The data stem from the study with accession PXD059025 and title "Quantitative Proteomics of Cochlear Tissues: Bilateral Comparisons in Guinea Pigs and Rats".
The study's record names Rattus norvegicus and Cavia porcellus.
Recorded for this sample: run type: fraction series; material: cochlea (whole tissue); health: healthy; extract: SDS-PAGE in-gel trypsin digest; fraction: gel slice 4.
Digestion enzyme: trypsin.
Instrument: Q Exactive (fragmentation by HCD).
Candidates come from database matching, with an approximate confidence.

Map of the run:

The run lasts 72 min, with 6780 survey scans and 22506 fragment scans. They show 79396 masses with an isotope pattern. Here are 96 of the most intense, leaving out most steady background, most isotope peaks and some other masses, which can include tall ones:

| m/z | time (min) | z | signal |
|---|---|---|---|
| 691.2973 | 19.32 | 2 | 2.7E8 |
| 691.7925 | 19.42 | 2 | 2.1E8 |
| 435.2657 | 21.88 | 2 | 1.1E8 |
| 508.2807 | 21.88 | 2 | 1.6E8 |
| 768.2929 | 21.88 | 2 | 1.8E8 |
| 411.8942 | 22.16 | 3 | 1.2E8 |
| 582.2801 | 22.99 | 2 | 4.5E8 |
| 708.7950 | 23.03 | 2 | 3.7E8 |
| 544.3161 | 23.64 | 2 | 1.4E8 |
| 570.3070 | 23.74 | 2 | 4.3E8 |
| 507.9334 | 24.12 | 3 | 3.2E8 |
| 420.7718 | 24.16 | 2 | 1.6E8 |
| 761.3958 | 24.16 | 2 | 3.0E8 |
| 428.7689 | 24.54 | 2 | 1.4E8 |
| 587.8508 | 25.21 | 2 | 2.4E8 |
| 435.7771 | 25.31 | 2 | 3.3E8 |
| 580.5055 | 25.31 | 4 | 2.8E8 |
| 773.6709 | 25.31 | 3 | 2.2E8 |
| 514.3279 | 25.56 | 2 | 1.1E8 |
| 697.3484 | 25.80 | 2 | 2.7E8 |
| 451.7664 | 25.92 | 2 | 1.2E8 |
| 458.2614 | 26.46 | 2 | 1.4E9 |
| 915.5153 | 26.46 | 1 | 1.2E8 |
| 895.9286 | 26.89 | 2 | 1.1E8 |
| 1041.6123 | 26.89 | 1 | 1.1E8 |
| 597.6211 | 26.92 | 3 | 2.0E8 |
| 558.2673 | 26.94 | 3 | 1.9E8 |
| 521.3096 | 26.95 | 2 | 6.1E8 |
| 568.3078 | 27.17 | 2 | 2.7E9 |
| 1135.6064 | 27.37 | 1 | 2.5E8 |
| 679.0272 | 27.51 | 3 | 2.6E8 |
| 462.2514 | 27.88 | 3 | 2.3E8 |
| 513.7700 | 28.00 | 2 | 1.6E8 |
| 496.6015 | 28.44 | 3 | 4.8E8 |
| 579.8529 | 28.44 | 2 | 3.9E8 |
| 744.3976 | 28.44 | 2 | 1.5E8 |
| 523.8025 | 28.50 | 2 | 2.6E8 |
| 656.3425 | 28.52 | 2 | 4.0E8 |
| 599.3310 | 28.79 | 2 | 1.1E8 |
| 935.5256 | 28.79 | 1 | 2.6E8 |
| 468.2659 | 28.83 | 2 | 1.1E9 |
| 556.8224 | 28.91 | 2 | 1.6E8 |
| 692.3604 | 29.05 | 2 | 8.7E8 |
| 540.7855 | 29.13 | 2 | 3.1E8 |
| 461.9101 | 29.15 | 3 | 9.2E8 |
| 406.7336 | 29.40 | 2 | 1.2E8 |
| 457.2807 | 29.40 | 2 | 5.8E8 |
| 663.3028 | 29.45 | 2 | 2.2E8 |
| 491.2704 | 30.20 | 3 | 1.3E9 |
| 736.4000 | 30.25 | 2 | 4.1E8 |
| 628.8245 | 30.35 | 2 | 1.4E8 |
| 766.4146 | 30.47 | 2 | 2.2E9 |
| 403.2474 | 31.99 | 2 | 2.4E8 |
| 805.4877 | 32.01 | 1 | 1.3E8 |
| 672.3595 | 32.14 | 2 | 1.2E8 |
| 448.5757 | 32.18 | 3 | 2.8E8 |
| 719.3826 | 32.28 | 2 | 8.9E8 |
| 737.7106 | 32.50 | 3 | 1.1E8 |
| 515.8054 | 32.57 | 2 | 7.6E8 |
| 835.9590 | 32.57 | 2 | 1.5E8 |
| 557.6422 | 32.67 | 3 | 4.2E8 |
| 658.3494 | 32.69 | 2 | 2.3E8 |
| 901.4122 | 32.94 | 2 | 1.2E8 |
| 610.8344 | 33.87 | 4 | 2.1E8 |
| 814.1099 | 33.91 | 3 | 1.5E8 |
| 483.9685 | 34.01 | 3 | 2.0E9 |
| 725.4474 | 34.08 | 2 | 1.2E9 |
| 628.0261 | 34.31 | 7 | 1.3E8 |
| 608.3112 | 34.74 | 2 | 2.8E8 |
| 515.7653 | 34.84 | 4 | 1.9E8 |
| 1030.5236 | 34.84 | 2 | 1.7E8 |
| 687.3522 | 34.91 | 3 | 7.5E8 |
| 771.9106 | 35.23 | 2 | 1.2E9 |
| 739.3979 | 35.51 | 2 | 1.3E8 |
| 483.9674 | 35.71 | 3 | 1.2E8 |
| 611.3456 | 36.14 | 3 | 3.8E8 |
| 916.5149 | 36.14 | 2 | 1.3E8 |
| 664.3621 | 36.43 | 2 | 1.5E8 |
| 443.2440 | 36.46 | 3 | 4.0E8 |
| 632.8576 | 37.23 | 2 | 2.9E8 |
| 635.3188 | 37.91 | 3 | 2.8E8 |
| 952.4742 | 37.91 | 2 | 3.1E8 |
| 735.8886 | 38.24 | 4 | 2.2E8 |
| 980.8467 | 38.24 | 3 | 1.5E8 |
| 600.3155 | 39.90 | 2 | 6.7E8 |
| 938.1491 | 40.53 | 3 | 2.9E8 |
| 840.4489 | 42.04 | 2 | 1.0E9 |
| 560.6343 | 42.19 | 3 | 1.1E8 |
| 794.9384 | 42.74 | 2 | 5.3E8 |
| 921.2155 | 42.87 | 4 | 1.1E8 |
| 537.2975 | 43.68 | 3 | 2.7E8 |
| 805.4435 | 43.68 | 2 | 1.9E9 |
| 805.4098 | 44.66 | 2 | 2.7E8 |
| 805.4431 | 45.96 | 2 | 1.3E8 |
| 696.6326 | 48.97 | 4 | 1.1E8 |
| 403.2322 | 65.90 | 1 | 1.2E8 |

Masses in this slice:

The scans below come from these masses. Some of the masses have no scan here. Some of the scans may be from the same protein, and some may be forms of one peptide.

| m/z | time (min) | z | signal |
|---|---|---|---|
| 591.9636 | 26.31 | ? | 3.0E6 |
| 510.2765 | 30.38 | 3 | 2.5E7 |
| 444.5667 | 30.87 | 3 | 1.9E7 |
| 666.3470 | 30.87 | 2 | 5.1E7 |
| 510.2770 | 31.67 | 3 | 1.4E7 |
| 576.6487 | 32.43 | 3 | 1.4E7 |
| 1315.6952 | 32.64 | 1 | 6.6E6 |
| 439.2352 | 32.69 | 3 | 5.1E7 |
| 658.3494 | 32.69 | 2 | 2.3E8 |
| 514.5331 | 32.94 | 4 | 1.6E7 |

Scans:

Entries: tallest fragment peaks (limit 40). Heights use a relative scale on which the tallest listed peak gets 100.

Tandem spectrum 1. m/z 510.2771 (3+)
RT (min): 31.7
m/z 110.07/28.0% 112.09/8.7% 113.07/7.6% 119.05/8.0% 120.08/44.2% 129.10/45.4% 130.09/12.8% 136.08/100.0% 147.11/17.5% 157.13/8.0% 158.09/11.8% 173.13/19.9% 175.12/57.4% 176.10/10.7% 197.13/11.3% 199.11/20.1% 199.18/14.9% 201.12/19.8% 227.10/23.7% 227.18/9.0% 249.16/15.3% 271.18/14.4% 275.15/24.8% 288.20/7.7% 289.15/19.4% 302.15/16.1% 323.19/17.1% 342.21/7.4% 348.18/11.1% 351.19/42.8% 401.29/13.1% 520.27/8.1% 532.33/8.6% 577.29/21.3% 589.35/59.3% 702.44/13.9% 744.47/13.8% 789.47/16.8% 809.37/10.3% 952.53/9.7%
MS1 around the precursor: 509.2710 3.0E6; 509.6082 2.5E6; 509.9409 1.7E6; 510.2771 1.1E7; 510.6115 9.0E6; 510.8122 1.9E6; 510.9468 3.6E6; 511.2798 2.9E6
Candidates, best first:
1. (cam)-RHPEYSIGMLLR (low)
2. RH(cam)PEYSIGMLLR (very low)
The site of the modification is ambiguous.
Fragment assignments (first sequence):
y1: 175.12
y2: 288.20
y3: 401.29
y4: 532.33
y5: 589.35
y6: 702.44
y7: 789.47
y8: 952.53
b2: 351.19
b2 2+: 176.10
b4: 577.29
b4 2+: 289.15
y1-NH3: 158.09
y2-NH3: 271.18
b6-H2O: 809.37
a2: 323.19
int. SI-CO: 173.13
int. PE-CO: 199.11
int. LL-CO: 199.18
int. SI: 201.12
int. PE: 227.10
int. LL: 227.18
int. IGM: 302.15
imm H: 110.07
imm R-NH3: 112.09
imm Y: 136.08

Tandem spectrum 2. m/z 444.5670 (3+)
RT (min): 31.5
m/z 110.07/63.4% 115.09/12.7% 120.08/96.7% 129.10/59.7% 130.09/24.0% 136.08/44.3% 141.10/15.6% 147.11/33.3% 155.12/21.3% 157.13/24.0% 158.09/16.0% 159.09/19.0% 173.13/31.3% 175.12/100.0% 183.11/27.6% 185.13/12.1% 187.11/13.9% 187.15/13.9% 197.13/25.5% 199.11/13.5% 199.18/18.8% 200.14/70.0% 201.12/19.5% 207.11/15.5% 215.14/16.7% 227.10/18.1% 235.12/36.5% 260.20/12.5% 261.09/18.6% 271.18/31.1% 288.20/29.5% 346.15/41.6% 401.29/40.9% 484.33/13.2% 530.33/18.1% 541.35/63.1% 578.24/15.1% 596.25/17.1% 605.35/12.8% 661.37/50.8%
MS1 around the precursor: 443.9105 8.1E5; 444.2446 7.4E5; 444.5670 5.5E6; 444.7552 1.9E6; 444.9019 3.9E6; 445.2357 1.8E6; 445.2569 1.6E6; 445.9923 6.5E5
Candidates, best first:
1. HPEYSIGM(ox)LLR (very high)
Fragment assignments:
y1: 175.12
y2: 288.20
y3: 401.29
y5: 605.35
b2: 235.12
y1-NH3: 158.09
y2-NH3: 271.18
y4-CH4SO: 484.33
y5-CH4SO: 541.35
b3-H2O: 346.15
b5-H2O: 596.25
imm H: 110.07
imm Y: 136.08

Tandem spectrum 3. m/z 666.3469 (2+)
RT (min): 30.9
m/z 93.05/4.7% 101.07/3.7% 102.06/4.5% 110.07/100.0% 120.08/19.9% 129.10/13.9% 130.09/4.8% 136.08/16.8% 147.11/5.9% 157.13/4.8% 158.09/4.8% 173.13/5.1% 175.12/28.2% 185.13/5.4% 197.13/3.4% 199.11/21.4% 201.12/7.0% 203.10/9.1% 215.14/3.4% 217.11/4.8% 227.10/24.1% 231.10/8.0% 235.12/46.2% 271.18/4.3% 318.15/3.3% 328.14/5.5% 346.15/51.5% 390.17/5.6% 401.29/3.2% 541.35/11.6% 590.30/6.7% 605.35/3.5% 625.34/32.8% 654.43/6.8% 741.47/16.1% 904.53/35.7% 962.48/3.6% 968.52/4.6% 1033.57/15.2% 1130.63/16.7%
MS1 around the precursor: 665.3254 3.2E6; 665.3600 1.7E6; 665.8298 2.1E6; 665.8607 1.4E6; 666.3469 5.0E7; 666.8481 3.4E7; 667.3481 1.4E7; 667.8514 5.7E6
Same neutral mass as scan 2, in a different charge state. Recurring here: that scan's b2, y1, y3 and y5.
Candidates, best first:
1. HPEYSIGM(ox)LLR (very high)
Fragment assignments:
y1: 175.12
y3: 401.29
y5: 605.35
y8: 968.52
b2: 235.12
y1-NH3: 158.09
y2-NH3: 271.18
y5-CH4SO: 541.35
y6-CH4SO: 654.43
y7-CH4SO: 741.47
y8-CH4SO: 904.53
y9-CH4SO: 1033.57
y10-CH4SO: 1130.63
b2-H2O: 217.11
b3-H2O: 346.15
int. SI-CO: 173.13
int. PE-CO: 199.11
int. SI: 201.12
int. PE: 227.10
int. PEY: 390.17
imm E: 102.06
imm H: 110.07
imm Y: 136.08

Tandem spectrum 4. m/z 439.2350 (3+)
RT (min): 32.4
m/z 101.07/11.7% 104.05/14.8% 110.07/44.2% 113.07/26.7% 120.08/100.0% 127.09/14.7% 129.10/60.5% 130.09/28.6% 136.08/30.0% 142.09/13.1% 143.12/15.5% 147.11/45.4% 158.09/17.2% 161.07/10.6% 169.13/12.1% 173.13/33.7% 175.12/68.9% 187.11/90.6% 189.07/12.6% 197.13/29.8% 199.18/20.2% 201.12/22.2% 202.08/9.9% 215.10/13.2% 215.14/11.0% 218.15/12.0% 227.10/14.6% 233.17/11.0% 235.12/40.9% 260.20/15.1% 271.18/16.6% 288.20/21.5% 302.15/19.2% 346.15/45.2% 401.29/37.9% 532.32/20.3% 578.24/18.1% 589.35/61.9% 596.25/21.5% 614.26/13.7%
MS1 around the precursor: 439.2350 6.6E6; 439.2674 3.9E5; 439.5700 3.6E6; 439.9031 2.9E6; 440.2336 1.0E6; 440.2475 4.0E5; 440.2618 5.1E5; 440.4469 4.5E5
Compared with scan 2, this peptide measures about 16.00 Da lighter. Recurring here: that scan's b2, y1, y2 and y3. Moved by the same mass: that scan's y5 to 589.35.
Candidates, best first:
1. HPEYSIGMLLR (very high)
Fragment assignments:
y1: 175.12
y2: 288.20
y3: 401.29
y4: 532.32
y5: 589.35
b2: 235.12
b5: 614.26
y1-NH3: 158.09
y2-NH3: 271.18
b3-H2O: 346.15
b5-H2O: 596.25
int. GM-CO: 161.07
int. SI-CO: 173.13
int. GM: 189.07
int. SI: 201.12
int. PE: 227.10
int. IGM: 302.15
imm M: 104.05
imm H: 110.07
imm Y: 136.08

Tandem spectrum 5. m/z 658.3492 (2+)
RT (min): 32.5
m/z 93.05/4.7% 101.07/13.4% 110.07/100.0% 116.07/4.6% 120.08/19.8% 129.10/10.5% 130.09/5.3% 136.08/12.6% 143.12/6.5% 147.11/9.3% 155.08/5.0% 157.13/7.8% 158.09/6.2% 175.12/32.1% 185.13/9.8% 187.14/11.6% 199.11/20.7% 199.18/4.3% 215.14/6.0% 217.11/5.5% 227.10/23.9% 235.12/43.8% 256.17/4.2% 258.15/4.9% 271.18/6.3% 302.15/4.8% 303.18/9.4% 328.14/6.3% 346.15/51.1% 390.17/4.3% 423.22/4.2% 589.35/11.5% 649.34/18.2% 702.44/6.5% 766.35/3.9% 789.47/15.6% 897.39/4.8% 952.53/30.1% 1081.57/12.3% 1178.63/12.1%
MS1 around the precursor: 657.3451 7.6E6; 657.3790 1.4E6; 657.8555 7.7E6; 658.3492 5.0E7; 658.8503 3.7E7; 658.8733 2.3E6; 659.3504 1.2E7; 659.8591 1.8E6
The same neutral mass as scan 4, at another charge and at about the same time. Recurring here: that scan's b2, y1 and y5.
Candidates, best first:
1. HPEYSIGMLLR (very high)
Fragment assignments:
y1: 175.12
y5: 589.35
y6: 702.44
y7: 789.47
y8: 952.53
y9: 1081.57
y10: 1178.63
b2: 235.12
y1-NH3: 158.09
y2-NH3: 271.18
b2-H2O: 217.11
b3-H2O: 346.15
b7-H2O: 766.35
b8-H2O: 897.39
precursor-H2O 2+: 649.34
int. PE-CO: 199.11
int. PE: 227.10
int. SIG: 258.15
int. IGM: 302.15
int. PEY: 390.17
imm H: 110.07
imm Y: 136.08

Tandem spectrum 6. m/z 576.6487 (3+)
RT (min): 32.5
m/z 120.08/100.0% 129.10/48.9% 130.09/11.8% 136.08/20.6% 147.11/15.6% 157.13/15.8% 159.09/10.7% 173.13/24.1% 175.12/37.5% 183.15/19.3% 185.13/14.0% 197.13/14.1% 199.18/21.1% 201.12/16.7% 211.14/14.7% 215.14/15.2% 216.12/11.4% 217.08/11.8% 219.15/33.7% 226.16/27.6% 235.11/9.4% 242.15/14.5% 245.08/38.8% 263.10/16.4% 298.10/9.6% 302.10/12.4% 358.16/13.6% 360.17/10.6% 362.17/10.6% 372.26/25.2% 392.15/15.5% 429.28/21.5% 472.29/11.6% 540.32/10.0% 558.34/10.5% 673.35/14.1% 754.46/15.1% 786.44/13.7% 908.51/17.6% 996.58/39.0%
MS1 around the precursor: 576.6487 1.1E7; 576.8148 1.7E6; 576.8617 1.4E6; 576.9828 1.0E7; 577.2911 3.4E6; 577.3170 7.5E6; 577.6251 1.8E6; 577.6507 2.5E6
Candidates, best first:
1. VFDELQPLIDE(cam)PKK (very low)
2. VFDELQPLIDEPK(cam)K (very low)
The site of the modification is ambiguous.
Fragment assignments (first sequence):
y1: 147.11
y3: 372.26
y5: 673.35
y6: 786.44
y8: 996.58
b3: 362.17
y1-H2O: 129.10
y1-NH3: 130.09
y4-H2O: 540.32
a2: 219.15
int. DEL: 358.16
int. FDE: 392.15
imm F: 120.08

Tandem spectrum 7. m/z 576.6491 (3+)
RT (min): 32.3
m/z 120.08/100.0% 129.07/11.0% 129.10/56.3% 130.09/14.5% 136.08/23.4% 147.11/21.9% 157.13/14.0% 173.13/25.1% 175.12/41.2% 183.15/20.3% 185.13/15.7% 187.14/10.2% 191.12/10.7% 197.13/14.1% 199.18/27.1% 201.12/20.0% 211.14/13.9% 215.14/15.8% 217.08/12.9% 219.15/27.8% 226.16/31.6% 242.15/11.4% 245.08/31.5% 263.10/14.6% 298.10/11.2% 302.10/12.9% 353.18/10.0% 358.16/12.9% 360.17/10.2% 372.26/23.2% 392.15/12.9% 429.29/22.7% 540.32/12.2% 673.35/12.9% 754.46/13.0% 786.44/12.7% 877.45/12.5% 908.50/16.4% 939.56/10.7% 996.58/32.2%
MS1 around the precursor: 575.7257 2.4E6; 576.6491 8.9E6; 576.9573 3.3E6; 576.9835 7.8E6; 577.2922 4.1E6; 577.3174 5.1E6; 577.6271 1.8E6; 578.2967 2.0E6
Candidates, best first:
1. VFDELQPLIDE(cam)PKK (very low)
2. VFDELQPLIDEPK(cam)K (very low)
3. VFDELQPLID(cam)EPKK (very low)
The site of the modification is ambiguous.
Fragment assignments (first sequence):
y1: 147.11
y3: 372.26
y5: 673.35
y6: 786.44
y8: 996.58
y1-H2O: 129.10
y1-NH3: 130.09
y4-H2O: 540.32
a2: 219.15
int. DEL: 358.16
int. FDE: 392.15
imm F: 120.08

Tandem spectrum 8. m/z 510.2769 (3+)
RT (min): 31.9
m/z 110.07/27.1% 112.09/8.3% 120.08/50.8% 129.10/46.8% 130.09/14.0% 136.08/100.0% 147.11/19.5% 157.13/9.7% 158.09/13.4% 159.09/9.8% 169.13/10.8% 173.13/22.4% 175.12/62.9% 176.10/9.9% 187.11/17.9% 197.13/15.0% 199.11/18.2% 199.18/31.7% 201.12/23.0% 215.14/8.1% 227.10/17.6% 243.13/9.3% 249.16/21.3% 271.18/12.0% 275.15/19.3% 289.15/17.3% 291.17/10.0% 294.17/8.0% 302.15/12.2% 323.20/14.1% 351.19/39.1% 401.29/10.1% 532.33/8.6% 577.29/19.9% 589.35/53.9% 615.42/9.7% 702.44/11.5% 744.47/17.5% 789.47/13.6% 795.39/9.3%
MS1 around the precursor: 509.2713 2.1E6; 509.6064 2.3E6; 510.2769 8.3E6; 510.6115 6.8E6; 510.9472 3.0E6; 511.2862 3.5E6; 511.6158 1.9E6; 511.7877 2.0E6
Candidates, best first:
1. (cam)-RHPEYSIGMLLR (low)
2. RH(cam)PEYSIGMLLR (very low)
The site of the modification is ambiguous.
Fragment assignments (first sequence):
y1: 175.12
y3: 401.29
y4: 532.33
y5: 589.35
y6: 702.44
y7: 789.47
b2: 351.19
b2 2+: 176.10
b4: 577.29
b4 2+: 289.15
y1-NH3: 158.09
y2-NH3: 271.18
a2: 323.20
int. SI-CO: 173.13
int. PE-CO: 199.11
int. SI: 201.12
int. PE: 227.10
int. IGM: 302.15
imm H: 110.07
imm R-NH3: 112.09
imm Y: 136.08

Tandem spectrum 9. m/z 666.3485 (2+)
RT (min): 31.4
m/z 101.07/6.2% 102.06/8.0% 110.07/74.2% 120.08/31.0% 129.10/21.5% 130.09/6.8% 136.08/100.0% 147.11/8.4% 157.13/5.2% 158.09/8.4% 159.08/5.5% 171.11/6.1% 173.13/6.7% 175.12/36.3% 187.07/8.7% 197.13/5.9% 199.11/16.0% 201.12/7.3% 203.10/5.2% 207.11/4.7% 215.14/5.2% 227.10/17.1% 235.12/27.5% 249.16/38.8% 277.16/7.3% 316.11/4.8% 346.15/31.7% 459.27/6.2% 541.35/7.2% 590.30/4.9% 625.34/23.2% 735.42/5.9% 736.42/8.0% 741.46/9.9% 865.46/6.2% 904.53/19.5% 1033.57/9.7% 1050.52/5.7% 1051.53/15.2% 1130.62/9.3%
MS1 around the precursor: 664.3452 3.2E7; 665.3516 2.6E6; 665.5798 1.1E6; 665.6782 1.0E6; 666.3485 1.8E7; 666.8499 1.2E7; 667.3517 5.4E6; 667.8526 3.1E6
Candidates, best first:
1. HPEYSIGM(ox)LLR (low)
Fragment assignments:
y1: 175.12
b2: 235.12
y1-NH3: 158.09
y5-CH4SO: 541.35
y7-CH4SO: 741.46
y8-CH4SO: 904.53
y9-CH4SO: 1033.57
y10-CH4SO: 1130.62
b3-H2O: 346.15
int. IG: 171.11
int. SI-CO: 173.13
int. PE-CO: 199.11
int. SI: 201.12
int. PE: 227.10
imm E: 102.06
imm H: 110.07
imm Y: 136.08

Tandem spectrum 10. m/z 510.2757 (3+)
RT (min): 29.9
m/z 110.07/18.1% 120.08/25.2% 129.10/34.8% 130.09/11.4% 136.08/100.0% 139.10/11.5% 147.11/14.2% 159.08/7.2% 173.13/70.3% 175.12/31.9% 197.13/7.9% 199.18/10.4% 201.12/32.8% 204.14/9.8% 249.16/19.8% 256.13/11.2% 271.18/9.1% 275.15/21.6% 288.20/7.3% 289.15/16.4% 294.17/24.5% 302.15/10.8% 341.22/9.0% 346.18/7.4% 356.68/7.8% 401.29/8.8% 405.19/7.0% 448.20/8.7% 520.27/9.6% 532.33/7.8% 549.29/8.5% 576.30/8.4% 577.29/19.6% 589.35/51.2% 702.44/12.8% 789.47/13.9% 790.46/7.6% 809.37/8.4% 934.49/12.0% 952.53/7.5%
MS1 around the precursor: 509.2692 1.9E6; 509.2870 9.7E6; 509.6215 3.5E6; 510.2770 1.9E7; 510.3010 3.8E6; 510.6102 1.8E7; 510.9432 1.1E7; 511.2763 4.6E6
Compared with scan 5, the neutral mass is about 213.12 Da heavier. The peaks in common include scan 5's y1, y5, y6, y7 and y8.
Candidates, best first:
1. RHPE(cam)YSIGMLLR (low)
2. (cam)-RHPEYSIGMLLR (very low)
The site of the modification is ambiguous.
Fragment assignments (first sequence):
y1: 175.12
y2: 288.20
y3: 401.29
y4: 532.33
y5: 589.35
y6: 702.44
y7: 789.47
y8: 952.53
b2: 294.17
b4: 577.29
b4 2+: 289.15
y2-NH3: 271.18
b6-H2O: 809.37
b6-H2O 2+: 405.19
a4: 549.29
int. SI-CO: 173.13
int. SI: 201.12
int. IGM: 302.15
imm H: 110.07
imm Y: 136.08

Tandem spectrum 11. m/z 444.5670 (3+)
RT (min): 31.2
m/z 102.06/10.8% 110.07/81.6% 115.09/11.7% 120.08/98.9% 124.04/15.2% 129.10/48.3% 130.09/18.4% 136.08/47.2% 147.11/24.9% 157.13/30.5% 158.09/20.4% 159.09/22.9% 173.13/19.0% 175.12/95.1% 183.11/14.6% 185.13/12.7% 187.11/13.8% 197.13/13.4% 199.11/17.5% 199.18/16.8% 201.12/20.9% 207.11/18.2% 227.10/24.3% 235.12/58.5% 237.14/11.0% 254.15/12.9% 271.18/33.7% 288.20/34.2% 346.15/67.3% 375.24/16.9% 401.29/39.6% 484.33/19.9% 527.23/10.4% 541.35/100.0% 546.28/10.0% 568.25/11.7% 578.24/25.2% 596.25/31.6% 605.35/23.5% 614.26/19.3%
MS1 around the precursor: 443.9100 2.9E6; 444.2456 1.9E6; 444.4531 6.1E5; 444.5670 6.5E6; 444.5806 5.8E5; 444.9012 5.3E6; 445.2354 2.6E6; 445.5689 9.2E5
The same precursor as scan 2 and at about the same time. Shared peaks include scan 2's b2, y1, y2, y3 and y5.
Candidates, best first:
1. HPEYSIGM(ox)LLR (very high)
Fragment assignments:
y1: 175.12
y2: 288.20
y3: 401.29
y5: 605.35
b2: 235.12
b4: 527.23
b5: 614.26
y1-NH3: 158.09
y2-NH3: 271.18
y4-CH4SO: 484.33
y5-CH4SO: 541.35
b3-H2O: 346.15
b5-H2O: 596.25
int. SI-CO: 173.13
int. SI-H2O: 183.11
int. PE-CO: 199.11
int. SI: 201.12
int. PE: 227.10
imm E: 102.06
imm H: 110.07
imm Y: 136.08

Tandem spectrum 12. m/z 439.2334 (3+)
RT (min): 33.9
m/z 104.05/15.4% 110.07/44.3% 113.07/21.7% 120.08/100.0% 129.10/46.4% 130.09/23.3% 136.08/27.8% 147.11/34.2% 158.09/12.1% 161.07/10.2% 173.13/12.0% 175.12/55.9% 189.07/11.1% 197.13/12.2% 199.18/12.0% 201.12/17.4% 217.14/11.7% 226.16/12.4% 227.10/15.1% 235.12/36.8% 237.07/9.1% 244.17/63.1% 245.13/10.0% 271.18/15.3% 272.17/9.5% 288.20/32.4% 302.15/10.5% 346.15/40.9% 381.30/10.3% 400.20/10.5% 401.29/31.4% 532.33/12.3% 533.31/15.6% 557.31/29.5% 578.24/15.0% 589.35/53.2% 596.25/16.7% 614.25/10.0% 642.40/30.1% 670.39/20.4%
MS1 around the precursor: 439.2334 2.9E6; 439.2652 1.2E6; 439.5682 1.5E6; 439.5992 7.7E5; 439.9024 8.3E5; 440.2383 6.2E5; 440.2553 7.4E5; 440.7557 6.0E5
Same precursor as scan 4. Shared peaks include scan 4's b2, b5, y1, y2, y3, y4 and y5.
Candidates, best first:
1. HPEYSIGMLLR (very high)
Fragment assignments:
y1: 175.12
y2: 288.20
y3: 401.29
y4: 532.33
y5: 589.35
b2: 235.12
b5: 614.25
y1-NH3: 158.09
y2-NH3: 271.18
b3-H2O: 346.15
b5-H2O: 596.25
int. GM-CO: 161.07
int. SI-CO: 173.13
int. GM: 189.07
int. SI: 201.12
int. PE: 227.10
int. IGM: 302.15
imm M: 104.05
imm H: 110.07
imm Y: 136.08

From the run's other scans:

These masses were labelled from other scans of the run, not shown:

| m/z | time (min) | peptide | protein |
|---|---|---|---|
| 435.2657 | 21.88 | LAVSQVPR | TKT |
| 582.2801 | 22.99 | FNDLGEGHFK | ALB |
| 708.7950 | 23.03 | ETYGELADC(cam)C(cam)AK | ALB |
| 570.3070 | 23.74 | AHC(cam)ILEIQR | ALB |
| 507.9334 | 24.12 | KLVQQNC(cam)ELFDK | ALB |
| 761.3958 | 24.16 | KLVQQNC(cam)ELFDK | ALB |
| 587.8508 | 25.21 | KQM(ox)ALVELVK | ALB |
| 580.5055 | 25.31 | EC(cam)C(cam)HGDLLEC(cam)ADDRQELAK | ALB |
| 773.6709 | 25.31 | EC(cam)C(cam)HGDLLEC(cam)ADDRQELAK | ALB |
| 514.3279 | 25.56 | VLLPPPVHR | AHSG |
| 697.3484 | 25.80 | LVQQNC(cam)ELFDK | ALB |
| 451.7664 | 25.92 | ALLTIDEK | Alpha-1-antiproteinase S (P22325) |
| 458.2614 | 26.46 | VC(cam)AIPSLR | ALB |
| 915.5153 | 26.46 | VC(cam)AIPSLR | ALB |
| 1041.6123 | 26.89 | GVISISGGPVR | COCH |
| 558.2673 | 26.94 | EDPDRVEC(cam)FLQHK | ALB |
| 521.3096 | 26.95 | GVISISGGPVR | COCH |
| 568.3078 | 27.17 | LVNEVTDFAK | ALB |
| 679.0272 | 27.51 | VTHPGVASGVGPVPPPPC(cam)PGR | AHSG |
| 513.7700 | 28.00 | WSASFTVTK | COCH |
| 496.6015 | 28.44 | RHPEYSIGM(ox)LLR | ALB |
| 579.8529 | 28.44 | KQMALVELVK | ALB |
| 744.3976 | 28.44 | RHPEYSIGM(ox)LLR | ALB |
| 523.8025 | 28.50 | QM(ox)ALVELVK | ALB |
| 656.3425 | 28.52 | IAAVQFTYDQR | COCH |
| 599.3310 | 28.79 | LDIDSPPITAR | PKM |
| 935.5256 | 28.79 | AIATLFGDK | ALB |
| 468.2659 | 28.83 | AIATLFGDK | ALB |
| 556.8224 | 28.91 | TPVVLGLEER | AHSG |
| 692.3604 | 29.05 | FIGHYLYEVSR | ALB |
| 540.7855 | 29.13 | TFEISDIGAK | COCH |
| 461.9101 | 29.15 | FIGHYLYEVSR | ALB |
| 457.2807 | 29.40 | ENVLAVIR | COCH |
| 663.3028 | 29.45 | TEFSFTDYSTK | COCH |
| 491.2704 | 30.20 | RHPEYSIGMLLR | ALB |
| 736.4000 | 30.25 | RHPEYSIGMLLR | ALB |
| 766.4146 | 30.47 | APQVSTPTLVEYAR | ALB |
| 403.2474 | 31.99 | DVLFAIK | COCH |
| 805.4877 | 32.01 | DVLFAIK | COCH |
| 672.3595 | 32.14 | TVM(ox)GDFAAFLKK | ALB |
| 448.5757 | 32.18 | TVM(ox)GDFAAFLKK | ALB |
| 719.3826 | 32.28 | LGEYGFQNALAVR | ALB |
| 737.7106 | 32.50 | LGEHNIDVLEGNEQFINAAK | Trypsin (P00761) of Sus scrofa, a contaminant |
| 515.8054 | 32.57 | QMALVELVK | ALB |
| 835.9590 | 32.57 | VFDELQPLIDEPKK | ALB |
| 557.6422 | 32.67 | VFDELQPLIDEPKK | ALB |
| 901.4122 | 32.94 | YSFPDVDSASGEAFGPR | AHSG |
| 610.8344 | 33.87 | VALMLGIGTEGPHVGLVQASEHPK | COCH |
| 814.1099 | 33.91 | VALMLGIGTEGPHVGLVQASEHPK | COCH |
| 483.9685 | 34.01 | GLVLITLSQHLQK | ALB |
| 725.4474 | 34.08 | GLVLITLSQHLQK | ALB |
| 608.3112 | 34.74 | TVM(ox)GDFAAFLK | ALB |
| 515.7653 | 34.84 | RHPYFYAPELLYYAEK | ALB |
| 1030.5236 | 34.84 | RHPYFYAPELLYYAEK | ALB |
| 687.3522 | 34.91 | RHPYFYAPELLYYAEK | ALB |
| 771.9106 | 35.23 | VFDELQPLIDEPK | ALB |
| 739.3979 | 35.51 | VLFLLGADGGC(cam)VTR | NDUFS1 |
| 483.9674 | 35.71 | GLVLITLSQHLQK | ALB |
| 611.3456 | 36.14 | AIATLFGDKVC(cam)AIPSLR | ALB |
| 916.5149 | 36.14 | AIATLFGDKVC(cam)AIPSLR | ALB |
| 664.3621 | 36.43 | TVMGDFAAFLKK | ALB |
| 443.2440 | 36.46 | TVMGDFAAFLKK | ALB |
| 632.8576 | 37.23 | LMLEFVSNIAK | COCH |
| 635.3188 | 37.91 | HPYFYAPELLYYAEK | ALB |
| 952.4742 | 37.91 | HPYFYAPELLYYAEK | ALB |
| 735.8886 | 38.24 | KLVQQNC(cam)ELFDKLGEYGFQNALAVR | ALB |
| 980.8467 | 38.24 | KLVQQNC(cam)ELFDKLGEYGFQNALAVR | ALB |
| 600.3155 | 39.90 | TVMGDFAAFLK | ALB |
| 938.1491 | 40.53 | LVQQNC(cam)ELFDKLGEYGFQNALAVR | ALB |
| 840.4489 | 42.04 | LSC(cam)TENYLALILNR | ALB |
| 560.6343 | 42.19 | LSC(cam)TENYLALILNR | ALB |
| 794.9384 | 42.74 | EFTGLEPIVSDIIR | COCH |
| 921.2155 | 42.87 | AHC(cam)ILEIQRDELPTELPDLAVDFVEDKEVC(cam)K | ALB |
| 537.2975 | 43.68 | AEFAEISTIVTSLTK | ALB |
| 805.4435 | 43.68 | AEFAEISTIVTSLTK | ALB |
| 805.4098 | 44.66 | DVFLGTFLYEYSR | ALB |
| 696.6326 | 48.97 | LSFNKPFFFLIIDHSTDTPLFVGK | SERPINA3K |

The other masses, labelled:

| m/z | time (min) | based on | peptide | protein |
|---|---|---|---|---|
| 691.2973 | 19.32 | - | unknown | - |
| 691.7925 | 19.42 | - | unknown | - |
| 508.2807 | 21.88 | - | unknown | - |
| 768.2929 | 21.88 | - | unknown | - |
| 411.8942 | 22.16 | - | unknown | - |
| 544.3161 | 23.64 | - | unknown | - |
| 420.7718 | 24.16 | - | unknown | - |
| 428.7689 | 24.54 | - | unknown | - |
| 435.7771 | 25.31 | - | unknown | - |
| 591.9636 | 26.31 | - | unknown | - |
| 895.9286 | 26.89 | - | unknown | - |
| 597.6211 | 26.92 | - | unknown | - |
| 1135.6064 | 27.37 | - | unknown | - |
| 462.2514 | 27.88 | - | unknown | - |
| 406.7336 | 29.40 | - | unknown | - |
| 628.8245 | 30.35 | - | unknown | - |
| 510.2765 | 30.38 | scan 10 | RHPE(cam)YSIGMLLR (uncertain) | ALB, if the peptide is right |
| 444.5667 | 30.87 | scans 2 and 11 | HPEYSIGM(ox)LLR | ALB |
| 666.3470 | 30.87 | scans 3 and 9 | HPEYSIGM(ox)LLR | ALB |
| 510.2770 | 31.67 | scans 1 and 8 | (cam)-RHPEYSIGMLLR (uncertain) | ALB, if the peptide is right |
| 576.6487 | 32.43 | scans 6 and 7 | VFDELQPLIDE(cam)PKK (only a guess) | ALB, if the peptide is right |
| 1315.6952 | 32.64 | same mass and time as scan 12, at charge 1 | HPEYSIGMLLR | ALB |
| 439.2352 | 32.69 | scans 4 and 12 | HPEYSIGMLLR | ALB |
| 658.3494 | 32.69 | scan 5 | HPEYSIGMLLR | ALB |
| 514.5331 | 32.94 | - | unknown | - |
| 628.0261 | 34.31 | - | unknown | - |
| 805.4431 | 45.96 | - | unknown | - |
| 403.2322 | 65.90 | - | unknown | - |